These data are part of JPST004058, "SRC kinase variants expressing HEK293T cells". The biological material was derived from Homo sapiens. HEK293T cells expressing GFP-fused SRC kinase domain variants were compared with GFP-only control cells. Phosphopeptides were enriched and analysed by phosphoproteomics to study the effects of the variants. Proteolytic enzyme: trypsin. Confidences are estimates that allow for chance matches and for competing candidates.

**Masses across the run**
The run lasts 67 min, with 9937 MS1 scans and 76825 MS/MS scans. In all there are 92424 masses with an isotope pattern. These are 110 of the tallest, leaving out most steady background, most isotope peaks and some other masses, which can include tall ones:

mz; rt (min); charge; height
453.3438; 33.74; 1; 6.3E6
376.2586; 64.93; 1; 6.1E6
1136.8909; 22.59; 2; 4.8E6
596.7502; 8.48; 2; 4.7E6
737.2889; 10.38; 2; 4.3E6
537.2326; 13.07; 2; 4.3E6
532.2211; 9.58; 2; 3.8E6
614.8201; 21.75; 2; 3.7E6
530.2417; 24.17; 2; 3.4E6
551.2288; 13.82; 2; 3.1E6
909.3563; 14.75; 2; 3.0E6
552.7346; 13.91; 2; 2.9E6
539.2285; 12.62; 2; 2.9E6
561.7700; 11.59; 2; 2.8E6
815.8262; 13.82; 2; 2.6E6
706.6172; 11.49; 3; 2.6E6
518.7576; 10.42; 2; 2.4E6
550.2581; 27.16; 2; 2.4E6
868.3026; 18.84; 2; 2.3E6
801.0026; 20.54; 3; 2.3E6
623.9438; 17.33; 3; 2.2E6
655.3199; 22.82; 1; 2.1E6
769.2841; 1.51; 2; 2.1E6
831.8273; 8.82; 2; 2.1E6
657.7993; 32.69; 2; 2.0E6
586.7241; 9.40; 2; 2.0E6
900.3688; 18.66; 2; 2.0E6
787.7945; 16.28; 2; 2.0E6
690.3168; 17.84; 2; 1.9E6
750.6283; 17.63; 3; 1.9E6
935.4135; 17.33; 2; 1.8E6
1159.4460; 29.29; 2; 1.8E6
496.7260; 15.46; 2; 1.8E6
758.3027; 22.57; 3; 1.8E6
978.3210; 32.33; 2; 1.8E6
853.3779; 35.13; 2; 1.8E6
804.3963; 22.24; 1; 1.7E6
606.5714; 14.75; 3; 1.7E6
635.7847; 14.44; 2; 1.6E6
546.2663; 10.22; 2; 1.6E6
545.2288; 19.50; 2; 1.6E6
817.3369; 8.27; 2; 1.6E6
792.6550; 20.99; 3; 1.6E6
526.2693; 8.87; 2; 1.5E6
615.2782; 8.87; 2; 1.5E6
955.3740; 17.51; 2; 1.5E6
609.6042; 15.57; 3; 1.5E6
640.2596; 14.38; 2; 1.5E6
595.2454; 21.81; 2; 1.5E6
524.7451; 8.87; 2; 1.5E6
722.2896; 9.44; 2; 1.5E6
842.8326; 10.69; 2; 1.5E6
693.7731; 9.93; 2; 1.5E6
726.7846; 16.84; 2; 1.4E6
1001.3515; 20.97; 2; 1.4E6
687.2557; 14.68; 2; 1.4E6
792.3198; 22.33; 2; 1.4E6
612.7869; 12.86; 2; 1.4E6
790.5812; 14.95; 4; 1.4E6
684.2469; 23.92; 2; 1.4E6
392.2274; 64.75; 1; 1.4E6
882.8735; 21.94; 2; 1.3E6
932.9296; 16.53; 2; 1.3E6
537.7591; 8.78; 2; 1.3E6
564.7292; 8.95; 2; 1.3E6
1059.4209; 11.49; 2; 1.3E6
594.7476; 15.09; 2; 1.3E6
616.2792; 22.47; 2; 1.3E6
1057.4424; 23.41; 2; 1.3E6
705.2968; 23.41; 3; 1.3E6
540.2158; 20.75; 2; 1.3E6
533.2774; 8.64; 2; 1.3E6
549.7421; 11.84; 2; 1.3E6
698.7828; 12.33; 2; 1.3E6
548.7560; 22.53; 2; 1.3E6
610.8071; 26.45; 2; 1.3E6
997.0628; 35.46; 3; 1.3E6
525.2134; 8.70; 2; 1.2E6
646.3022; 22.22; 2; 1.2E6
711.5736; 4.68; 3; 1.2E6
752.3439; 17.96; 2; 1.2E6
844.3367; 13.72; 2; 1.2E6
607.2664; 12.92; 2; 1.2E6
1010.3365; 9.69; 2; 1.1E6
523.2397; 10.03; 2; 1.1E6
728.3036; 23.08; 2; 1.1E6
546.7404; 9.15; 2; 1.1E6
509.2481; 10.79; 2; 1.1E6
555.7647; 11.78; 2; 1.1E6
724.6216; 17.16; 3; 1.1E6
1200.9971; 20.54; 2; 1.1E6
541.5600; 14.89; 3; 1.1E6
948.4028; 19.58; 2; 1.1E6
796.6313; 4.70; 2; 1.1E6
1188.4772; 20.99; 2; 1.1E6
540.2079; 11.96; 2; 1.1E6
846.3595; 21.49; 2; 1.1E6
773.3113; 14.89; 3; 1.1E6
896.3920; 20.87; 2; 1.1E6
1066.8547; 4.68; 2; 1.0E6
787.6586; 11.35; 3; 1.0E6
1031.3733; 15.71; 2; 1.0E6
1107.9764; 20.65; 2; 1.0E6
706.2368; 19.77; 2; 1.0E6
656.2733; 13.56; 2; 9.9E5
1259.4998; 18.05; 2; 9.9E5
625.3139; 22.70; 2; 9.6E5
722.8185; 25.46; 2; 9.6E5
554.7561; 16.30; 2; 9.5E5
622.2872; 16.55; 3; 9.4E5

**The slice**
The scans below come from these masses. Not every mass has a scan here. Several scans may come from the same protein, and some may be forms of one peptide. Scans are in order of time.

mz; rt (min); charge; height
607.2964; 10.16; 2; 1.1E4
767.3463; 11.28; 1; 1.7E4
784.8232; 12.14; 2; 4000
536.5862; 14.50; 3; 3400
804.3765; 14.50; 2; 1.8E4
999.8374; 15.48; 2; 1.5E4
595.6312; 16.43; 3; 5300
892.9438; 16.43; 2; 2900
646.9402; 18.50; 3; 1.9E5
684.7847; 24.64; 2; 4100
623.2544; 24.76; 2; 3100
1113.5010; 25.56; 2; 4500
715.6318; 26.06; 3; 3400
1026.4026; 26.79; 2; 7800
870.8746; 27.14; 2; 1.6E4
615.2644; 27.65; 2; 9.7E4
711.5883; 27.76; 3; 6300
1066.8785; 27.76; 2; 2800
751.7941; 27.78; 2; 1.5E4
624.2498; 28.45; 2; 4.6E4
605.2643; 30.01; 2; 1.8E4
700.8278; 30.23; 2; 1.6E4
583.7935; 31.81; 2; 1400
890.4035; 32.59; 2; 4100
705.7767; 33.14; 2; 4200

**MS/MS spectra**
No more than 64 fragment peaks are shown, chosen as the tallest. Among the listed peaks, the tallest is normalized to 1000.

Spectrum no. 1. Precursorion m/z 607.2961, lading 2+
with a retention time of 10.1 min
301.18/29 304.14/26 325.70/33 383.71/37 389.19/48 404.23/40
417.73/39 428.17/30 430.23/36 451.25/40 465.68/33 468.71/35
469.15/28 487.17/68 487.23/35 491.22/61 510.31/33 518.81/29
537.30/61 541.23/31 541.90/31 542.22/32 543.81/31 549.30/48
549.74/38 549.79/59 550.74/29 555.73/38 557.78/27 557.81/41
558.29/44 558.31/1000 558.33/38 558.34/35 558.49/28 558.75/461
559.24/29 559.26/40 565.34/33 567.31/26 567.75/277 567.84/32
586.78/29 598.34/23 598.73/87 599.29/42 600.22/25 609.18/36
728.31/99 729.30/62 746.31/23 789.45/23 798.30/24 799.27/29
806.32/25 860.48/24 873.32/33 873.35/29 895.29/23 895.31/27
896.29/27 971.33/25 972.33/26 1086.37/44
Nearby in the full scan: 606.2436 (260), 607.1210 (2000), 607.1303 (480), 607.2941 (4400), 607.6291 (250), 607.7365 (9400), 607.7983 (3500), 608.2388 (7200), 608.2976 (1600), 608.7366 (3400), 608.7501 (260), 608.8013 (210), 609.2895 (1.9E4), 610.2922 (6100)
Plausible peptides:
  [Gln->pyro-Glu]-QKS[Phospho]PEIHRR, probability 90%
Identified fragments: y6++ (404.23) | b6+ (746.31) | y3-NH3+ (451.25) | y6-H2O+ (789.45) | b6-H2O+ (728.31) | parent-H3PO4++ (558.31)

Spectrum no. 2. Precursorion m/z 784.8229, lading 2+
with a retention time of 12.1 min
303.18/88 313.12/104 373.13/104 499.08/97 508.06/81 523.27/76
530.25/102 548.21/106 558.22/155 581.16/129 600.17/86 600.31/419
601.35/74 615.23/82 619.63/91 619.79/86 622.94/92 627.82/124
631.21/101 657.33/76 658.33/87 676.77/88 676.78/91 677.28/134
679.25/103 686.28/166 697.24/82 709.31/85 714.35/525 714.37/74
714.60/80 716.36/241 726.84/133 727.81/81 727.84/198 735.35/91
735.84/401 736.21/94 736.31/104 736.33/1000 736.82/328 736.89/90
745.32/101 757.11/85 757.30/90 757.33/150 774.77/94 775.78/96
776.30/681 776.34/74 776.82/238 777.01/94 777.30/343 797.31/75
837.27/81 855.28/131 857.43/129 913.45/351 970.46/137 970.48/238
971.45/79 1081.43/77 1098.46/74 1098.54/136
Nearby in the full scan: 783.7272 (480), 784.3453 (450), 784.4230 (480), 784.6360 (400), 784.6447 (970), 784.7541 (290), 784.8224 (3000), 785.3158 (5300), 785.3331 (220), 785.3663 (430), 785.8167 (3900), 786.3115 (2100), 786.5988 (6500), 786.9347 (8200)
Plausible peptides:
  S[Phospho]ESSQGGAAGGPEAGAR, probability 50%
  SES[Phospho]SQGGAAGGPEAGAR, probability 30%
  SESS[Phospho]QGGAAGGPEAGAR, probability 20%
Positional isomers that this scan does not fully resolve.
Identified fragments (best match): y3+ (303.18) | y6+ (600.31) | y7+ (657.33) | y8+ (714.35) | y11+ (913.45) | y12+ (970.48) | y13+ (1098.54) | b9+ (855.28) | b5-H2O+ (581.16) | b6-H3PO4+ (558.22) | b7-H3PO4+ (615.23) | b8-H3PO4+ (686.28) | b9-H3PO4+ (757.30) | b9-H2O+ (837.27) | parent-H3PO4++ (735.84) | parent-NH3++ (776.30)

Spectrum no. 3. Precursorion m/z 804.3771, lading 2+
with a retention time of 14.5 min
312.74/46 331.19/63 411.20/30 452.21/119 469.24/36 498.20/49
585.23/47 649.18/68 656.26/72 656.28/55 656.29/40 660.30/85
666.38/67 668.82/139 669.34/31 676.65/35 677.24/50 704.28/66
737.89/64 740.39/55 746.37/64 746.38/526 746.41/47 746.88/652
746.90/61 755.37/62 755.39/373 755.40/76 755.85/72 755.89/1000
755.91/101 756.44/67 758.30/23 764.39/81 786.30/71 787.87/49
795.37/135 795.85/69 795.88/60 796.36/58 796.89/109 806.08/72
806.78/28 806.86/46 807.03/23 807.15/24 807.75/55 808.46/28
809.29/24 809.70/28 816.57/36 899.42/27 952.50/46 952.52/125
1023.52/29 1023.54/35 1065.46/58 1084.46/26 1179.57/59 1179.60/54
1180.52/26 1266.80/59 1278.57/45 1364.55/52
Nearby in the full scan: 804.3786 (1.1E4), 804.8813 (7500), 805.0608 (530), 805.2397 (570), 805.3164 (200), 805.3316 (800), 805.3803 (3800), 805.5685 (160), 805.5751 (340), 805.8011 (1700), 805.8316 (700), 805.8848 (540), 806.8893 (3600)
Plausible peptides:
  AAERPGEAAVASS[Phospho]PSK, probability 55%
  AAERPGEAAVAS[Phospho]SPSK, probability 15%
Positional isomers that this scan does not fully resolve.
Identified fragments (best match): y4+ (498.20) | y5+ (585.23) | y6+ (656.26) | y12+ (1180.52) | y13++ (668.82) | b10+ (952.50) | b11+ (1023.52) | y11-H2O+ (1065.46) | y13-NH3++ (660.30) | b4-NH3+ (411.20) | b13-H3PO4+ (1179.57) | parent-H3PO4++ (755.39) | parent-H2O++ (795.37)

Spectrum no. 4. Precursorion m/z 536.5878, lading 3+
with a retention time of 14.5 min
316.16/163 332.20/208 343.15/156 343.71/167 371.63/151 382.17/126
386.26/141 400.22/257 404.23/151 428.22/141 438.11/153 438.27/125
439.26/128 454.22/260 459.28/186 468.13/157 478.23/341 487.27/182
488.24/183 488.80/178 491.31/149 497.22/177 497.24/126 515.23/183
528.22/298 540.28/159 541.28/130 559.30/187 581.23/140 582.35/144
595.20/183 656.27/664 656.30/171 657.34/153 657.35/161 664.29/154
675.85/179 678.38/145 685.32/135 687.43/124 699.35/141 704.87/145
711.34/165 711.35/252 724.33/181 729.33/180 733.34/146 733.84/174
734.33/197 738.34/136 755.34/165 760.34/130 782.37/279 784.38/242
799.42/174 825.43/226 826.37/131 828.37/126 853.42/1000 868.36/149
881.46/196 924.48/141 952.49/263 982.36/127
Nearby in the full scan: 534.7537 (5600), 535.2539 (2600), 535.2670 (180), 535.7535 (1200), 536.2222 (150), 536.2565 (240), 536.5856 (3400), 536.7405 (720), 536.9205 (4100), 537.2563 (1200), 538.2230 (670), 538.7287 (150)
Plausible peptides:
  AAERPGEAAVASS[Phospho]PSK, probability 45%
  AAERPGEAAVASSPS[Phospho]K, probability 20%
Positional isomers that this scan does not fully resolve.
Identified fragments (best match): y6+ (656.27) | y7+ (755.34) | y8+ (826.37) | y14++ (733.34) | b4+ (428.22) | b7+ (711.34) | b8+ (782.37) | b9+ (853.42) | b10+ (952.49) | y4-H3PO4+ (400.22) | y7-H3PO4+ (657.35) | y9-H3PO4+ (799.42) | y14-H2O++ (724.33) | y15-NH3++ (760.34) | y14++ isotope (733.84)

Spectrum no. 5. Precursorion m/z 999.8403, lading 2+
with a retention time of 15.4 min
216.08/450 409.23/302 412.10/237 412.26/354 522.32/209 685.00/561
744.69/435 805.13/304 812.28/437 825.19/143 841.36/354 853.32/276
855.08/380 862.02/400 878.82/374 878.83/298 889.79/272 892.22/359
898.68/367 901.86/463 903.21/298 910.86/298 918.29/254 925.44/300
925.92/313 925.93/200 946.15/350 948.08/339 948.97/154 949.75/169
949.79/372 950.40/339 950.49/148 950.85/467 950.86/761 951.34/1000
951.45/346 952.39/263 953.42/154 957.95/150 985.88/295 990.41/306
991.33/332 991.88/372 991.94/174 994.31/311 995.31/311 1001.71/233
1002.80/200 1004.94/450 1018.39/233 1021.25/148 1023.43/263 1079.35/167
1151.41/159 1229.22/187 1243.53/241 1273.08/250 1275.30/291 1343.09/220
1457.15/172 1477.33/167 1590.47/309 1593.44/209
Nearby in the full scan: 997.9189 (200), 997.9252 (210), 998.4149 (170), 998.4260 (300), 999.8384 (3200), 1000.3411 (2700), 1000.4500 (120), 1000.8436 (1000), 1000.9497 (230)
Plausible peptides: no confident match

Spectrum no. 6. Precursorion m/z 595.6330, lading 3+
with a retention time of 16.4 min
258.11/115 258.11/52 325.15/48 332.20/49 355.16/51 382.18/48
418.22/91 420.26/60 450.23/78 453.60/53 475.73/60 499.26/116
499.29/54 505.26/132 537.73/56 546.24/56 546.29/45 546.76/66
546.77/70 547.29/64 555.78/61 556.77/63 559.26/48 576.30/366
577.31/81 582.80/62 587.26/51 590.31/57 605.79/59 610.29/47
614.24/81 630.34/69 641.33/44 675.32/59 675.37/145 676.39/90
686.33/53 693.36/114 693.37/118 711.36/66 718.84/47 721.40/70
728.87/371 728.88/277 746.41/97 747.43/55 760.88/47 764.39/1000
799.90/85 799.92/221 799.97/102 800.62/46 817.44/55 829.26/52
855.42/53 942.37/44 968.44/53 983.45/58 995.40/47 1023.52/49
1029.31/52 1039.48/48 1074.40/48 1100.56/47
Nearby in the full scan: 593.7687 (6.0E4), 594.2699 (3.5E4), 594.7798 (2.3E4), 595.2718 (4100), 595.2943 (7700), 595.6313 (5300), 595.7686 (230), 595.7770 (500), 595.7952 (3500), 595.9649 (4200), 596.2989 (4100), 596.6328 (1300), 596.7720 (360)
Plausible peptides:
  GEAAAERPGEAAVASSPSK, probability 99%
Identified fragments: y4+ (418.22) | y5+ (505.26) | y6+ (576.30) | y7+ (675.37) | y8+ (746.41) | y9+ (817.44) | y12+ (1100.56) | y14++ (693.36) | y15++ (728.87) | y16++ (764.39) | y17++ (799.92) | b3+ (258.11) | b10+ (968.44) | b11+ (1039.48) | y18-H2O++ (855.42) | b5-H2O+ (382.18) | b10-H2O++ (475.73) | b12-H2O++ (546.76) | b15-H2O++ (675.32) | b16-H2O++ (718.84)

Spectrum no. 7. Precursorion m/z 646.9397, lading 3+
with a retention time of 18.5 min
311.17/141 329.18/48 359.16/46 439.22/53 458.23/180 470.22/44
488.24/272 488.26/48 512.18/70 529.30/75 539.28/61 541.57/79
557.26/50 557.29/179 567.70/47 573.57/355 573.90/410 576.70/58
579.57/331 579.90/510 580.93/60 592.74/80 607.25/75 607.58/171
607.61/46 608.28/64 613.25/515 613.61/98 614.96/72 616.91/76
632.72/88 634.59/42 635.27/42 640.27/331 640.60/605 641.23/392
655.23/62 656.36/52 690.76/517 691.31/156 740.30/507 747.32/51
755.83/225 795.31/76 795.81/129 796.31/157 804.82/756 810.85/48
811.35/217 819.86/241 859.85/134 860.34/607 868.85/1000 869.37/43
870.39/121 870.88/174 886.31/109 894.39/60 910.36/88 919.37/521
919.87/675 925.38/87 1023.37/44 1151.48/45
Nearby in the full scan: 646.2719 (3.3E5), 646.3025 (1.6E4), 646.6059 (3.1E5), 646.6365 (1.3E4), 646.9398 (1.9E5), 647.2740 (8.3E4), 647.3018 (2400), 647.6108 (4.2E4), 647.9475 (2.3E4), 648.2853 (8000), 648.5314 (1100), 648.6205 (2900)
Plausible peptides: not identified

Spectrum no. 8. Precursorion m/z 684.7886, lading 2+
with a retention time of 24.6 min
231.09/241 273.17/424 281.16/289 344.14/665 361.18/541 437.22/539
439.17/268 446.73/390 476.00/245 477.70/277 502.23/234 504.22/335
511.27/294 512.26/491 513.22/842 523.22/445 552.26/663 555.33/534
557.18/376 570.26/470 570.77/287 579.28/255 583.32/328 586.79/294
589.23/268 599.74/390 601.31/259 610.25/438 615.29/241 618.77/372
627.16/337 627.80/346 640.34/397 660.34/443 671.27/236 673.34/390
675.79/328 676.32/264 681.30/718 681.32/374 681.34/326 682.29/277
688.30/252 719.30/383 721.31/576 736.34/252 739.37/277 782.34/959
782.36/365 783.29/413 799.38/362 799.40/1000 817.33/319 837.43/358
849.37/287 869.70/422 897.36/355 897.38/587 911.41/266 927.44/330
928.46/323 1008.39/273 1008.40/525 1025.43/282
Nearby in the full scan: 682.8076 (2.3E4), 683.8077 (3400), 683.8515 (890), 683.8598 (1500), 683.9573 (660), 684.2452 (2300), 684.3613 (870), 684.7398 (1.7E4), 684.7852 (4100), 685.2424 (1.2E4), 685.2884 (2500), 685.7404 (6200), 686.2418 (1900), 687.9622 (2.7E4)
Plausible peptides: no reliable match

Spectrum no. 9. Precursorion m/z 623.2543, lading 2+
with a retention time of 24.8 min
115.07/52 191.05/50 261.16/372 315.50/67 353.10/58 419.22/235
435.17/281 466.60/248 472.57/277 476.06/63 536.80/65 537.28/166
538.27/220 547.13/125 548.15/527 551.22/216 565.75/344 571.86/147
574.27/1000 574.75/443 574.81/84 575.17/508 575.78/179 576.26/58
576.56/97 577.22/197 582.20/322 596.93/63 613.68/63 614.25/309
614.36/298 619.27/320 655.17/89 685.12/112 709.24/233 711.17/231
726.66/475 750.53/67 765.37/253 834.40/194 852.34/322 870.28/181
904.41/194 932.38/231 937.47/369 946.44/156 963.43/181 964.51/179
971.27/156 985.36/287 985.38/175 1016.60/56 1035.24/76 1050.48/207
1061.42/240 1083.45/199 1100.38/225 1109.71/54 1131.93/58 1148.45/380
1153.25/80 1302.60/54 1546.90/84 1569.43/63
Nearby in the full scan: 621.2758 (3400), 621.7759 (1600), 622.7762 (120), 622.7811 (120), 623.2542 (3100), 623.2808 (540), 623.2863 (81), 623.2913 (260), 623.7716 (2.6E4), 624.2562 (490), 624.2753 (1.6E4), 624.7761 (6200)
Plausible peptides:
  PSES[Phospho]IDEFNK, probability 99%
Identified fragments: y2+ (261.16) | y6+ (765.37) | y7+ (932.38) | y8+ (1061.42) | y9+ (1148.45) | b6+ (709.24) | b8+ (985.36) | y7-H3PO4+ (834.40) | parent-H3PO4++ (574.27) | parent-H2O++ (614.25)

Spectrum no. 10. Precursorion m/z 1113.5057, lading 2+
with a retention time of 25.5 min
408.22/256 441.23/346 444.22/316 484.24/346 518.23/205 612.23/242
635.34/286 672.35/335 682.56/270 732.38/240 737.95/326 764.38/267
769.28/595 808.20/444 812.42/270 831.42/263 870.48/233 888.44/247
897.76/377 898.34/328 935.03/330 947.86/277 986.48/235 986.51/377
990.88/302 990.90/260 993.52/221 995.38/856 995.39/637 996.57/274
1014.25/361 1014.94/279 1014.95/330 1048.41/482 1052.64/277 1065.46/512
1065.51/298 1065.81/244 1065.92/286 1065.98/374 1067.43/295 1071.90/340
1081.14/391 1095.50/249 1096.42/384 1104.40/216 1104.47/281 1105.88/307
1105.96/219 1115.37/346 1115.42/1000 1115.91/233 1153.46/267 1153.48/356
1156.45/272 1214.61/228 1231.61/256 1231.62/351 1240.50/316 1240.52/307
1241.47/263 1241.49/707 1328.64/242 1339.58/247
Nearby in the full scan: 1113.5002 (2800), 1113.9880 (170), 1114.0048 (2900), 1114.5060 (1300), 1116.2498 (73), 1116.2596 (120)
Plausible peptides:
  LASTAVESAGVSSAPEGTS[Phospho]PGDR, probability 85%
Identified fragments: y4+ (444.22) | y7+ (769.28) | y8+ (898.34) | y9+ (995.38) | y11+ (1153.46) | y12+ (1240.50) | y13+ (1339.58) | b7+ (672.35) | b11+ (986.51) | b14+ (1231.62) | y10-H2O+ (1048.41) | y12-NH3++ (612.23) | b9-H2O+ (812.42)

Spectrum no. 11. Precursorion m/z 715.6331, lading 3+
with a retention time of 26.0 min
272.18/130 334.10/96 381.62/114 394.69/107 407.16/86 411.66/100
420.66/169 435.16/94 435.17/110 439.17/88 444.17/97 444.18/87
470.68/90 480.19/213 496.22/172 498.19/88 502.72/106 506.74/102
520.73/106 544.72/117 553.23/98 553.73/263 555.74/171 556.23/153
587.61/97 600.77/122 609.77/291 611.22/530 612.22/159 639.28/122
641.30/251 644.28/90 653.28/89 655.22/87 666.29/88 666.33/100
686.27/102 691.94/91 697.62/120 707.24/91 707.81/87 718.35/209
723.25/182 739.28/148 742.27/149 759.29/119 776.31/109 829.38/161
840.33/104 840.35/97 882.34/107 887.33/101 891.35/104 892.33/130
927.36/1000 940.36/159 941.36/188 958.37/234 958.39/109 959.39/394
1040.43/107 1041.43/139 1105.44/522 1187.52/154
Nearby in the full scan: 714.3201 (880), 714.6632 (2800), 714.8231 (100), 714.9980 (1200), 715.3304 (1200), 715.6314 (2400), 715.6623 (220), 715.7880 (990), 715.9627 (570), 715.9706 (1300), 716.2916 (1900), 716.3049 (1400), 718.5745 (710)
Plausible peptides:
  QPEDDSSQAFISTQN[Deamidated]GS[Phospho]PR, probability 50%
Identified fragments: y3+ (439.17) | y5+ (611.22) | y6+ (739.28) | y7+ (840.33) | y7++ (420.66) | y8+ (927.36) | y9+ (1040.43) | y9++ (520.73) | y10+ (1187.52) | b7+ (759.29) | b8+ (887.33) | b9+ (958.37) | b10+ (1105.44) | y6-H3PO4+ (641.30) | y7-H2O++ (411.66) | y8-H3PO4+ (829.38) | b6-NH3+ (655.22) | b7-NH3+ (742.27) | b9-H2O+ (940.36) | b9-NH3+ (941.36) | y9+ isotope (1041.43)

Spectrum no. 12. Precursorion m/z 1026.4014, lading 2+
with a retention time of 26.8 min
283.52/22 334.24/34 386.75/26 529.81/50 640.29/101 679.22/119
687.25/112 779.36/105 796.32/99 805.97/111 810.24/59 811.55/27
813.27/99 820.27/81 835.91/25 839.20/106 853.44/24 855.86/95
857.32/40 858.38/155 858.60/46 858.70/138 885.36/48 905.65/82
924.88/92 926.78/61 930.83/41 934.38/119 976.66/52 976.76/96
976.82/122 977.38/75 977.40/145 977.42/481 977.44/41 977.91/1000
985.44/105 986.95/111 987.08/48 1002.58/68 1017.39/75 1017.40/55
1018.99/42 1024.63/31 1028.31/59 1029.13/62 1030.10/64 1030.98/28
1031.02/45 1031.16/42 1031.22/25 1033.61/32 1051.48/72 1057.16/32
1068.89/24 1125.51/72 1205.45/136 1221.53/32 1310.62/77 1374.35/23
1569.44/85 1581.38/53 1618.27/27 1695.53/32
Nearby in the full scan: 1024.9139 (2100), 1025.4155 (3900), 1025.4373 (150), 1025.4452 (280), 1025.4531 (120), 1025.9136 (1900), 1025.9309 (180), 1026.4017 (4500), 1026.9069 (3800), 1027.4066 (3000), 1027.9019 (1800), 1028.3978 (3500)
Plausible peptides:
  VAS[Phospho]ETHS[Phospho]EGSEYEELPK, probability 25%
  VAS[Phospho]ET[Phospho]HSEGSEYEELPK, probability 10%
  VASET[Phospho]HS[Phospho]EGSEYEELPK, probability 10%
Positional isomers that this scan does not fully resolve.
Identified fragments (best match): y9+ (1051.48) | b14+ (1695.53) | y8-NH3+ (977.44) | b6-H2O+ (687.25) | parent-H3PO4++ (977.40) | parent-H2O++ (1017.39)

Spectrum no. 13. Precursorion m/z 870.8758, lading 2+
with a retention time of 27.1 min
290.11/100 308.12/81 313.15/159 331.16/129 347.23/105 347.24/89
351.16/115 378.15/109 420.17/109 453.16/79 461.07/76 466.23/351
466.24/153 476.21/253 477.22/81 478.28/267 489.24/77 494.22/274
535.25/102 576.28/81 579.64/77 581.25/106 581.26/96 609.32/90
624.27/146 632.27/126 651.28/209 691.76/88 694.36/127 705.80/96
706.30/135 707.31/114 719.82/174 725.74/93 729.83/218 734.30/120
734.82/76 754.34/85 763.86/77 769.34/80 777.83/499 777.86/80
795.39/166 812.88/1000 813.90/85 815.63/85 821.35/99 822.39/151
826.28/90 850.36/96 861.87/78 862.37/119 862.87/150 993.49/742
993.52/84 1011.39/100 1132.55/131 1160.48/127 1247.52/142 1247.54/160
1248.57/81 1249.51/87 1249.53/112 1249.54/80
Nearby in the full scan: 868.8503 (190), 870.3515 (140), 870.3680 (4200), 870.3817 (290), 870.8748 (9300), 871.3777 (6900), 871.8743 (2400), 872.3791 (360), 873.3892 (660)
Plausible peptides:
  VSSGYSS[Phospho]PTTSEMSIK, probability 98%
Identified fragments: y3+ (347.23) | y4+ (478.28) | y7+ (795.39) | y9+ (993.49) | y10+ (1160.48) | y11+ (1247.52) | y11++ (624.27) | y12++ (705.80) | y13++ (734.30) | y14++ (777.83) | y15++ (821.35) | b4+ (331.16) | b5+ (494.22) | b6+ (581.26) | b4-H2O+ (313.15) | b5-H2O+ (476.21) | a5+ (466.23) | parent-H2O++ (861.87) | parent-NH3++ (862.37) | SGY internal (308.12) | y12++ isotope (706.30) | parent-NH3++ isotope (862.87)

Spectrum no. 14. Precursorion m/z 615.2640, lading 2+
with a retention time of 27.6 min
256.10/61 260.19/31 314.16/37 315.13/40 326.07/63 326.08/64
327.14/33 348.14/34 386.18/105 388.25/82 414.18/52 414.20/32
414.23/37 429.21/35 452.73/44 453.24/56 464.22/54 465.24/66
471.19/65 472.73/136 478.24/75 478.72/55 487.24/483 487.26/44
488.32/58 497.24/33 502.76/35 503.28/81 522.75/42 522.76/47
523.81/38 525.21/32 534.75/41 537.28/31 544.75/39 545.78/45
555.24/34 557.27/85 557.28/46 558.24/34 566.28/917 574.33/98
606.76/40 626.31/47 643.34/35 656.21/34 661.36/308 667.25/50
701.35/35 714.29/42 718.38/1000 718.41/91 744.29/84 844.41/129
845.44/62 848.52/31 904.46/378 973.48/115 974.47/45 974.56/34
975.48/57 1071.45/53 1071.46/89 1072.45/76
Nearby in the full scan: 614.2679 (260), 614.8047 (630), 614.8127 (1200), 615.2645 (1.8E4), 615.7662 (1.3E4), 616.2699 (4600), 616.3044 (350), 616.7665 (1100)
Plausible peptides:
  SAS[Phospho]WGSADQLK, probability 98%
Identified fragments: y2+ (260.19) | y3+ (388.25) | y4+ (503.28) | y5+ (574.33) | y6+ (661.36) | y7+ (718.38) | y8+ (904.46) | y8++ (452.73) | y9+ (1071.45) | b3+ (326.07) | b6+ (656.21) | y6-H2O+ (643.34) | y7-NH3+ (701.35) | y9-H3PO4+ (973.48) | y9-H3PO4++ (487.24) | y10-H3PO4++ (522.76) | b4-H3PO4+ (414.18) | b5-H3PO4+ (471.19) | b6-H3PO4+ (558.24) | b8-H3PO4+ (744.29) | parent-H3PO4++ (566.28) | parent-NH3++ (606.76)

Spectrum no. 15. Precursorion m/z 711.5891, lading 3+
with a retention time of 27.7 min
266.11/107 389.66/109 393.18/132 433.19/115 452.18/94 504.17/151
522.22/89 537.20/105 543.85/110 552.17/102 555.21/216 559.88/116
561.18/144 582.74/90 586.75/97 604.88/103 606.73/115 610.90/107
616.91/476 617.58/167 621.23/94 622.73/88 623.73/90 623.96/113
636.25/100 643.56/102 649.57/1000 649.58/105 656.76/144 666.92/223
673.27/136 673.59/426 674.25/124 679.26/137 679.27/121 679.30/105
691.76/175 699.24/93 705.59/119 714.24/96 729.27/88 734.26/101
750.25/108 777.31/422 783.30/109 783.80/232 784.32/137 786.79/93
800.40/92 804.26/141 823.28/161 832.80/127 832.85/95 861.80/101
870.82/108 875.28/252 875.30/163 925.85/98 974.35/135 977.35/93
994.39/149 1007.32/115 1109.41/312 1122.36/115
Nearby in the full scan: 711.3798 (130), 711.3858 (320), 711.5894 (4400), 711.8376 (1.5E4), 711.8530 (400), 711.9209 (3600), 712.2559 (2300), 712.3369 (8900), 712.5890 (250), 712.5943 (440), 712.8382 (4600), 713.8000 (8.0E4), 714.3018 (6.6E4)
Plausible peptides:
  EGPGEEHFEDMAS[Phospho]DEDMK, probability 90%
Identified fragments: y3+ (393.18) | y4+ (522.22) | y6+ (804.26) | y7+ (875.28) | y9++ (561.18) | y11++ (699.24) | y16+++ (649.57) | y7-H3PO4+ (777.31) | y9-H2O++ (552.17) | y13-H3PO4++ (783.30) | y13-H2O++ (823.28) | b3-H2O+ (266.11) | b5-H2O+ (452.18) | b9-H2O+ (994.39) | b10-H2O+ (1109.41) | b10-H2O++ (555.21) | b15-H2O++ (861.80) | parent-H2O+++ (705.59)

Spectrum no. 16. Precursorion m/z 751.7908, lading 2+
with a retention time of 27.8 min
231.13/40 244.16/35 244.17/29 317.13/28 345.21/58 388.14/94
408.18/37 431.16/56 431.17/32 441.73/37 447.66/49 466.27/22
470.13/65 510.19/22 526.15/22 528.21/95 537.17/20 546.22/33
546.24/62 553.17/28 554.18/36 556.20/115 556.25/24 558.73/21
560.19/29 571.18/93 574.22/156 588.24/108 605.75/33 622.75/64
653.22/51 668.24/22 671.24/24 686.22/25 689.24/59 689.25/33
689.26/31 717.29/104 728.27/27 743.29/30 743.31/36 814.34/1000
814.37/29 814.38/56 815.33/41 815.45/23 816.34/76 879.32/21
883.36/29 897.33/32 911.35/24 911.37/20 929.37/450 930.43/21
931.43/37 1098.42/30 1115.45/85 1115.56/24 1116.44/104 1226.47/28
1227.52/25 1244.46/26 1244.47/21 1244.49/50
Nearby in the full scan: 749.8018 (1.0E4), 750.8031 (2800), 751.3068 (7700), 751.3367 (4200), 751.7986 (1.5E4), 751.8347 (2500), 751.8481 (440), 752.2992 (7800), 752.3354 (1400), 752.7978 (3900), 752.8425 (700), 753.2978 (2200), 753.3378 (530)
Plausible peptides:
  EEEWDPEY[Phospho]TPK, probability 99%
Identified fragments: y2+ (244.17) | y3+ (345.21) | y4+ (588.24) | y5+ (717.29) | y6+ (814.34) | y7+ (929.37) | y8+ (1115.45) | y9+ (1244.49) | y9++ (622.75) | b3+ (388.14) | b4+ (574.22) | b5+ (689.24) | y7-H2O+ (911.35) | y8-NH3+ (1098.42) | y9-H2O+ (1226.47) | b4-H2O+ (556.20) | b7-H2O+ (897.33) | a4+ (546.22) | parent-NH3++ (743.29) | EWD internal (431.16) | PEY[Phospho] internal (470.13) | EWDP internal (528.21)

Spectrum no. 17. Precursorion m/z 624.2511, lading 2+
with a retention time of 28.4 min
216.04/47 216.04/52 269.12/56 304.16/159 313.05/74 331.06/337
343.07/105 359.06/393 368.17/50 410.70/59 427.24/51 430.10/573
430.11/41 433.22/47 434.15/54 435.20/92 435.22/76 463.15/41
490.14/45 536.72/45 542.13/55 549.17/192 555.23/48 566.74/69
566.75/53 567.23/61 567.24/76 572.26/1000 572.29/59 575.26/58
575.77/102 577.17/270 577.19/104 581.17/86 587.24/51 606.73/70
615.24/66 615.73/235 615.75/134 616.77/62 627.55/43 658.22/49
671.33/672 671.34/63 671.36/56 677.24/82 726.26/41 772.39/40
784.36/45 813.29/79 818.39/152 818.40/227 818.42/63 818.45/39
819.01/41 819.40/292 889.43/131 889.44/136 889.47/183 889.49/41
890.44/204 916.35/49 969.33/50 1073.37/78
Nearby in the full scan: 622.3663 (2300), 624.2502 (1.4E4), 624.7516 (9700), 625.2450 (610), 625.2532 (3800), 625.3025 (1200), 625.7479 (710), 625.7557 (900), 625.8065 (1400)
Plausible peptides:
  DY[Phospho]AFVHMER, probability 99%
Identified fragments: y2+ (304.16) | y3+ (435.20) | y4+ (572.26) | y5+ (671.33) | y6+ (818.40) | y7+ (889.44) | y8++ (566.74) | b2+ (359.06) | b3+ (430.10) | b4+ (577.17) | b6+ (813.29) | b8+ (1073.37) | y4-NH3+ (555.23) | b5-H2O+ (658.22) | a2+ (331.06) | a4+ (549.17) | parent-H3PO4++ (575.26) | parent-H2O++ (615.24) | parent-NH3++ (615.73) | VHM internal (368.17) | Y(ph) immonium (216.04) | y8++ isotope (567.24)

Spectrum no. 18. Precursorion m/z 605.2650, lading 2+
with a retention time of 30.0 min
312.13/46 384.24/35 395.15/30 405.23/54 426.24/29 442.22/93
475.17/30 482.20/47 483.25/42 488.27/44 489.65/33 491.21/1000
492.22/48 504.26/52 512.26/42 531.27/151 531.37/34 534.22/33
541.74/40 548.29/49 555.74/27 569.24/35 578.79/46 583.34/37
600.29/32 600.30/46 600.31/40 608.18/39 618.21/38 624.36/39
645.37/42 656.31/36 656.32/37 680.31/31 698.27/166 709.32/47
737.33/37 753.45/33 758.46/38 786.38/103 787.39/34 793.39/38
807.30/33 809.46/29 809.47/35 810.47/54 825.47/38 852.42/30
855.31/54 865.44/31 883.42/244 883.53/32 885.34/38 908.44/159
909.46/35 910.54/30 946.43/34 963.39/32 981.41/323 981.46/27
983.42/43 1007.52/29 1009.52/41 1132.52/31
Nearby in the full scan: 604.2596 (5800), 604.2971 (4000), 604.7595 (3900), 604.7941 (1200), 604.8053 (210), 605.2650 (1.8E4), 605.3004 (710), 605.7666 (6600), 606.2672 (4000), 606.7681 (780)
Plausible peptides:
  EVPWS[Phospho]PSAEK, probability 90%
Identified fragments: y5+ (531.27) | y6+ (698.27) | y8+ (981.41) | y8++ (491.21) | y6-H3PO4+ (600.30) | y7-H3PO4+ (786.38) | y8-H3PO4+ (883.42) | y8-H2O+ (963.39) | y8-H3PO4++ (442.22) | y8-H2O++ (482.20)

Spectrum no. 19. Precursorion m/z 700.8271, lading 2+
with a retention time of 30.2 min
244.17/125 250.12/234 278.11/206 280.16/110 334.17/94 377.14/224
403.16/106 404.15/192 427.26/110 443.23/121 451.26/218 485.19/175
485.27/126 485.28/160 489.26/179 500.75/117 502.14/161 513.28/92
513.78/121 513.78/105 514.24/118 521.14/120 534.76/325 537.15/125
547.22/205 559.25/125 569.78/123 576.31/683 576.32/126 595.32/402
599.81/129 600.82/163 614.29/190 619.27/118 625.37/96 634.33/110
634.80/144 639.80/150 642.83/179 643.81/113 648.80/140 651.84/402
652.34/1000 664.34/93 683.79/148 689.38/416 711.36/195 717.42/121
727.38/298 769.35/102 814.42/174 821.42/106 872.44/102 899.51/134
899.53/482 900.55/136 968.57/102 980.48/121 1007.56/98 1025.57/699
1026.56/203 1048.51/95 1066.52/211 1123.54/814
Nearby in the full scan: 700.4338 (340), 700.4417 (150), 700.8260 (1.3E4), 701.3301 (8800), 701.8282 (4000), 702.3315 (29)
Plausible peptides:
  NYGS[Phospho]PLISGSTPK, probability 99%
Identified fragments: y2+ (244.17) | y5+ (489.26) | y6+ (576.31) | y7+ (689.38) | y9+ (899.51) | y10+ (1066.52) | y11+ (1123.54) | y12++ (643.81) | b2+ (278.11) | b4+ (502.14) | y10-H2O+ (1048.51) | y11-H3PO4+ (1025.57) | y11-H3PO4++ (513.28) | y12-H2O++ (634.80) | b4-H3PO4+ (404.15) | b6-H3PO4+ (614.29) | b7-H3PO4+ (727.38) | b8-H3PO4+ (814.42) | a2+ (250.12) | parent-H3PO4++ (651.84) | y11-H3PO4++ isotope (513.78)

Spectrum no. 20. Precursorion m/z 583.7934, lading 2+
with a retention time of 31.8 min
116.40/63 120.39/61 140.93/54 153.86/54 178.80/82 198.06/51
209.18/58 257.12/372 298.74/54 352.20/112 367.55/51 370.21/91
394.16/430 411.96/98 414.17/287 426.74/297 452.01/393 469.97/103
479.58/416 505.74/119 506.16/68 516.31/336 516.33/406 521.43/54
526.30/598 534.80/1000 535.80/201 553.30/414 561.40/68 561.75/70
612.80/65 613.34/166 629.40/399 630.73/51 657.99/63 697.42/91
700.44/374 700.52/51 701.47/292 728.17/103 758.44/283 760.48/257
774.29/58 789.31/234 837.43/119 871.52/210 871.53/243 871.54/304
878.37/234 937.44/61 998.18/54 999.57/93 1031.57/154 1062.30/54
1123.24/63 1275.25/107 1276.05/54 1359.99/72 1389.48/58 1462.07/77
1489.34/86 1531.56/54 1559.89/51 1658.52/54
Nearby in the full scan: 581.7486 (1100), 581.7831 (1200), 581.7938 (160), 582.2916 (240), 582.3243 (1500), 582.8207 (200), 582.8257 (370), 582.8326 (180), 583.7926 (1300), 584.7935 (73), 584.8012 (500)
Plausible peptides:
  S[Phospho]QLELQQLK, probability 98%
Identified fragments: y4+ (516.31) | y5+ (629.40) | y6+ (758.44) | y7+ (871.53) | y8+ (999.57) | b5-H3PO4+ (553.30) | parent-H3PO4++ (534.80) | LQQ internal (370.21)

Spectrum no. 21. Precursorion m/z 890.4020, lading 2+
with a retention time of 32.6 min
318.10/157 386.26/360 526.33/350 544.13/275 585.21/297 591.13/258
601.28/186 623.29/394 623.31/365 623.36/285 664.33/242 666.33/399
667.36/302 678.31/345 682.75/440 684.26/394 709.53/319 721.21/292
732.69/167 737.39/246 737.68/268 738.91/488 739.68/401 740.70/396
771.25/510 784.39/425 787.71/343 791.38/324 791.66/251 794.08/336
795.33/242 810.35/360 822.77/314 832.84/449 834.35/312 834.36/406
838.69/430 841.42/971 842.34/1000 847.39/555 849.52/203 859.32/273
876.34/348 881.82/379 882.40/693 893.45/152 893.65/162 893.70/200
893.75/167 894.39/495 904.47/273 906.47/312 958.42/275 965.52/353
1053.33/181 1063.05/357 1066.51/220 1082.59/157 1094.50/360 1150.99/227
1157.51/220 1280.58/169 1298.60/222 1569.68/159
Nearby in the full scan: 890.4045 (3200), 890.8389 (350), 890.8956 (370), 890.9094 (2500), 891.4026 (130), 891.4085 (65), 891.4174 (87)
Plausible peptides:
  LPSTSDDC[Carbamidomethyl]PAIGT[Phospho]PLR, probability 90%
Identified fragments: y5+ (623.29) | y8+ (904.47) | y14+ (1569.68) | b6+ (601.28) | b8+ (876.34) | b11+ (1157.51) | parent-H3PO4++ (841.42)

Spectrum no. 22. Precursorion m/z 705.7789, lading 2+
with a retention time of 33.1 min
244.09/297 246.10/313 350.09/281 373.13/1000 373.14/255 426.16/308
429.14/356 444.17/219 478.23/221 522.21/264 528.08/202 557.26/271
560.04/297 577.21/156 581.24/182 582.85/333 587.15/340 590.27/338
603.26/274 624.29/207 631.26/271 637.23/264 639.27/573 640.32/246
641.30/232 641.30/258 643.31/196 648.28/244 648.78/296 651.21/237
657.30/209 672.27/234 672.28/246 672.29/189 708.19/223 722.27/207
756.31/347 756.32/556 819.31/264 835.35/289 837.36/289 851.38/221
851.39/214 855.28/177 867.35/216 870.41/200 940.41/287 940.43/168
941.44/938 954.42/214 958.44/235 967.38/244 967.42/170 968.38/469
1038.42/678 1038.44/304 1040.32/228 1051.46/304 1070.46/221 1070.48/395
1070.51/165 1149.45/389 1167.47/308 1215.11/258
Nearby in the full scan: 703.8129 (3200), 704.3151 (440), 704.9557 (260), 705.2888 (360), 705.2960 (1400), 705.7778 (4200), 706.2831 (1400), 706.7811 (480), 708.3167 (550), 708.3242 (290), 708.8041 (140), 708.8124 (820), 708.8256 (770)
Plausible peptides:
  DQEALDYFS[Phospho]DK, probability 99%
Identified fragments: y3+ (429.14) | y7+ (967.38) | y8+ (1038.42) | y9+ (1167.47) | b2+ (244.09) | b3+ (373.13) | b4+ (444.17) | b5+ (557.26) | b6+ (672.28) | b7+ (835.35) | y4-H3PO4+ (478.23) | y5-H3PO4+ (641.30) | y6-H3PO4+ (756.32) | y8-H3PO4+ (940.43) | y9-H2O+ (1149.45) | y10-H2O++ (639.27) | b4-H2O+ (426.16)

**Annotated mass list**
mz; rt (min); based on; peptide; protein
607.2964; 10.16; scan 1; [Gln->pyro-Glu]-QKS[Phospho]PEIHRR; BCLAF1
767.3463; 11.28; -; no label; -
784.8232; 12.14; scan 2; S[Phospho]ESSQGGAAGGPEAGAR (site uncertain); MAP3K15
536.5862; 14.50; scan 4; AAERPGEAAVASS[Phospho]PSK (only a guess); MARCKS, if the peptide is right
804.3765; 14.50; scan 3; AAERPGEAAVASS[Phospho]PSK (uncertain); MARCKS, if the peptide is right
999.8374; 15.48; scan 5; no label; -
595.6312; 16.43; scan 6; GEAAAERPGEAAVASSPSK; MARCKS
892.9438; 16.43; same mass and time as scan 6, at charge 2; GEAAAERPGEAAVASSPSK; MARCKS
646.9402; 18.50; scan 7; no label; -
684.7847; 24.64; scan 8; no label; -
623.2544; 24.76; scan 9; PSES[Phospho]IDEFNK; BCLAF1
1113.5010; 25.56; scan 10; LASTAVESAGVSSAPEGTS[Phospho]PGDR; CCDC8
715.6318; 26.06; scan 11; QPEDDSSQAFISTQN[Deamidated]GS[Phospho]PR (only a guess); MAGI3, if the peptide is right
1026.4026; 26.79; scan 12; VAS[Phospho]ETHS[Phospho]EGSEYEELPK (only a guess); PRRC2B, if the peptide is right
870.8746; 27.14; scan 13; VSSGYSS[Phospho]PTTSEMSIK; TTC28
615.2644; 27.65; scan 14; SAS[Phospho]WGSADQLK; GLCCI1
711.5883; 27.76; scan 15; EGPGEEHFEDMAS[Phospho]DEDMK; ARID3A
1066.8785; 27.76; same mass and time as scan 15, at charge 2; EGPGEEHFEDMAS[Phospho]DEDMK; ARID3A
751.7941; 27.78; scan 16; EEEWDPEY[Phospho]TPK; BCLAF1 (or a close relative)
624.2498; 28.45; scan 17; DY[Phospho]AFVHMER; RBM4 (or a close relative)
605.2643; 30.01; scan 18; EVPWS[Phospho]PSAEK; PRRC2B
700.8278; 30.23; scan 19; NYGS[Phospho]PLISGSTPK; MED1
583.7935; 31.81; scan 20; S[Phospho]QLELQQLK; BCAR1
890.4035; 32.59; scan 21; LPSTSDDC[Carbamidomethyl]PAIGT[Phospho]PLR; MED1
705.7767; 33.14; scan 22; DQEALDYFS[Phospho]DK; BCLAF1

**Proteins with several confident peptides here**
- Scans 1, 9, 16 and 22: 4 peptides of Bcl-2-associated transcription factor 1 (BCLAF1, Q9NYF8). These scans cover residues 195-204, 377-387, 646-654 and 832-842 of its 920 residues. 1 of the peptides could also come from a close relative.
- Scans 19 and 21: 2 peptides of Mediator of RNA polymerase II transcription subunit 1 (MED1, Q15648). These scans cover residues 793-808 and 1430-1442 of its 1581 residues.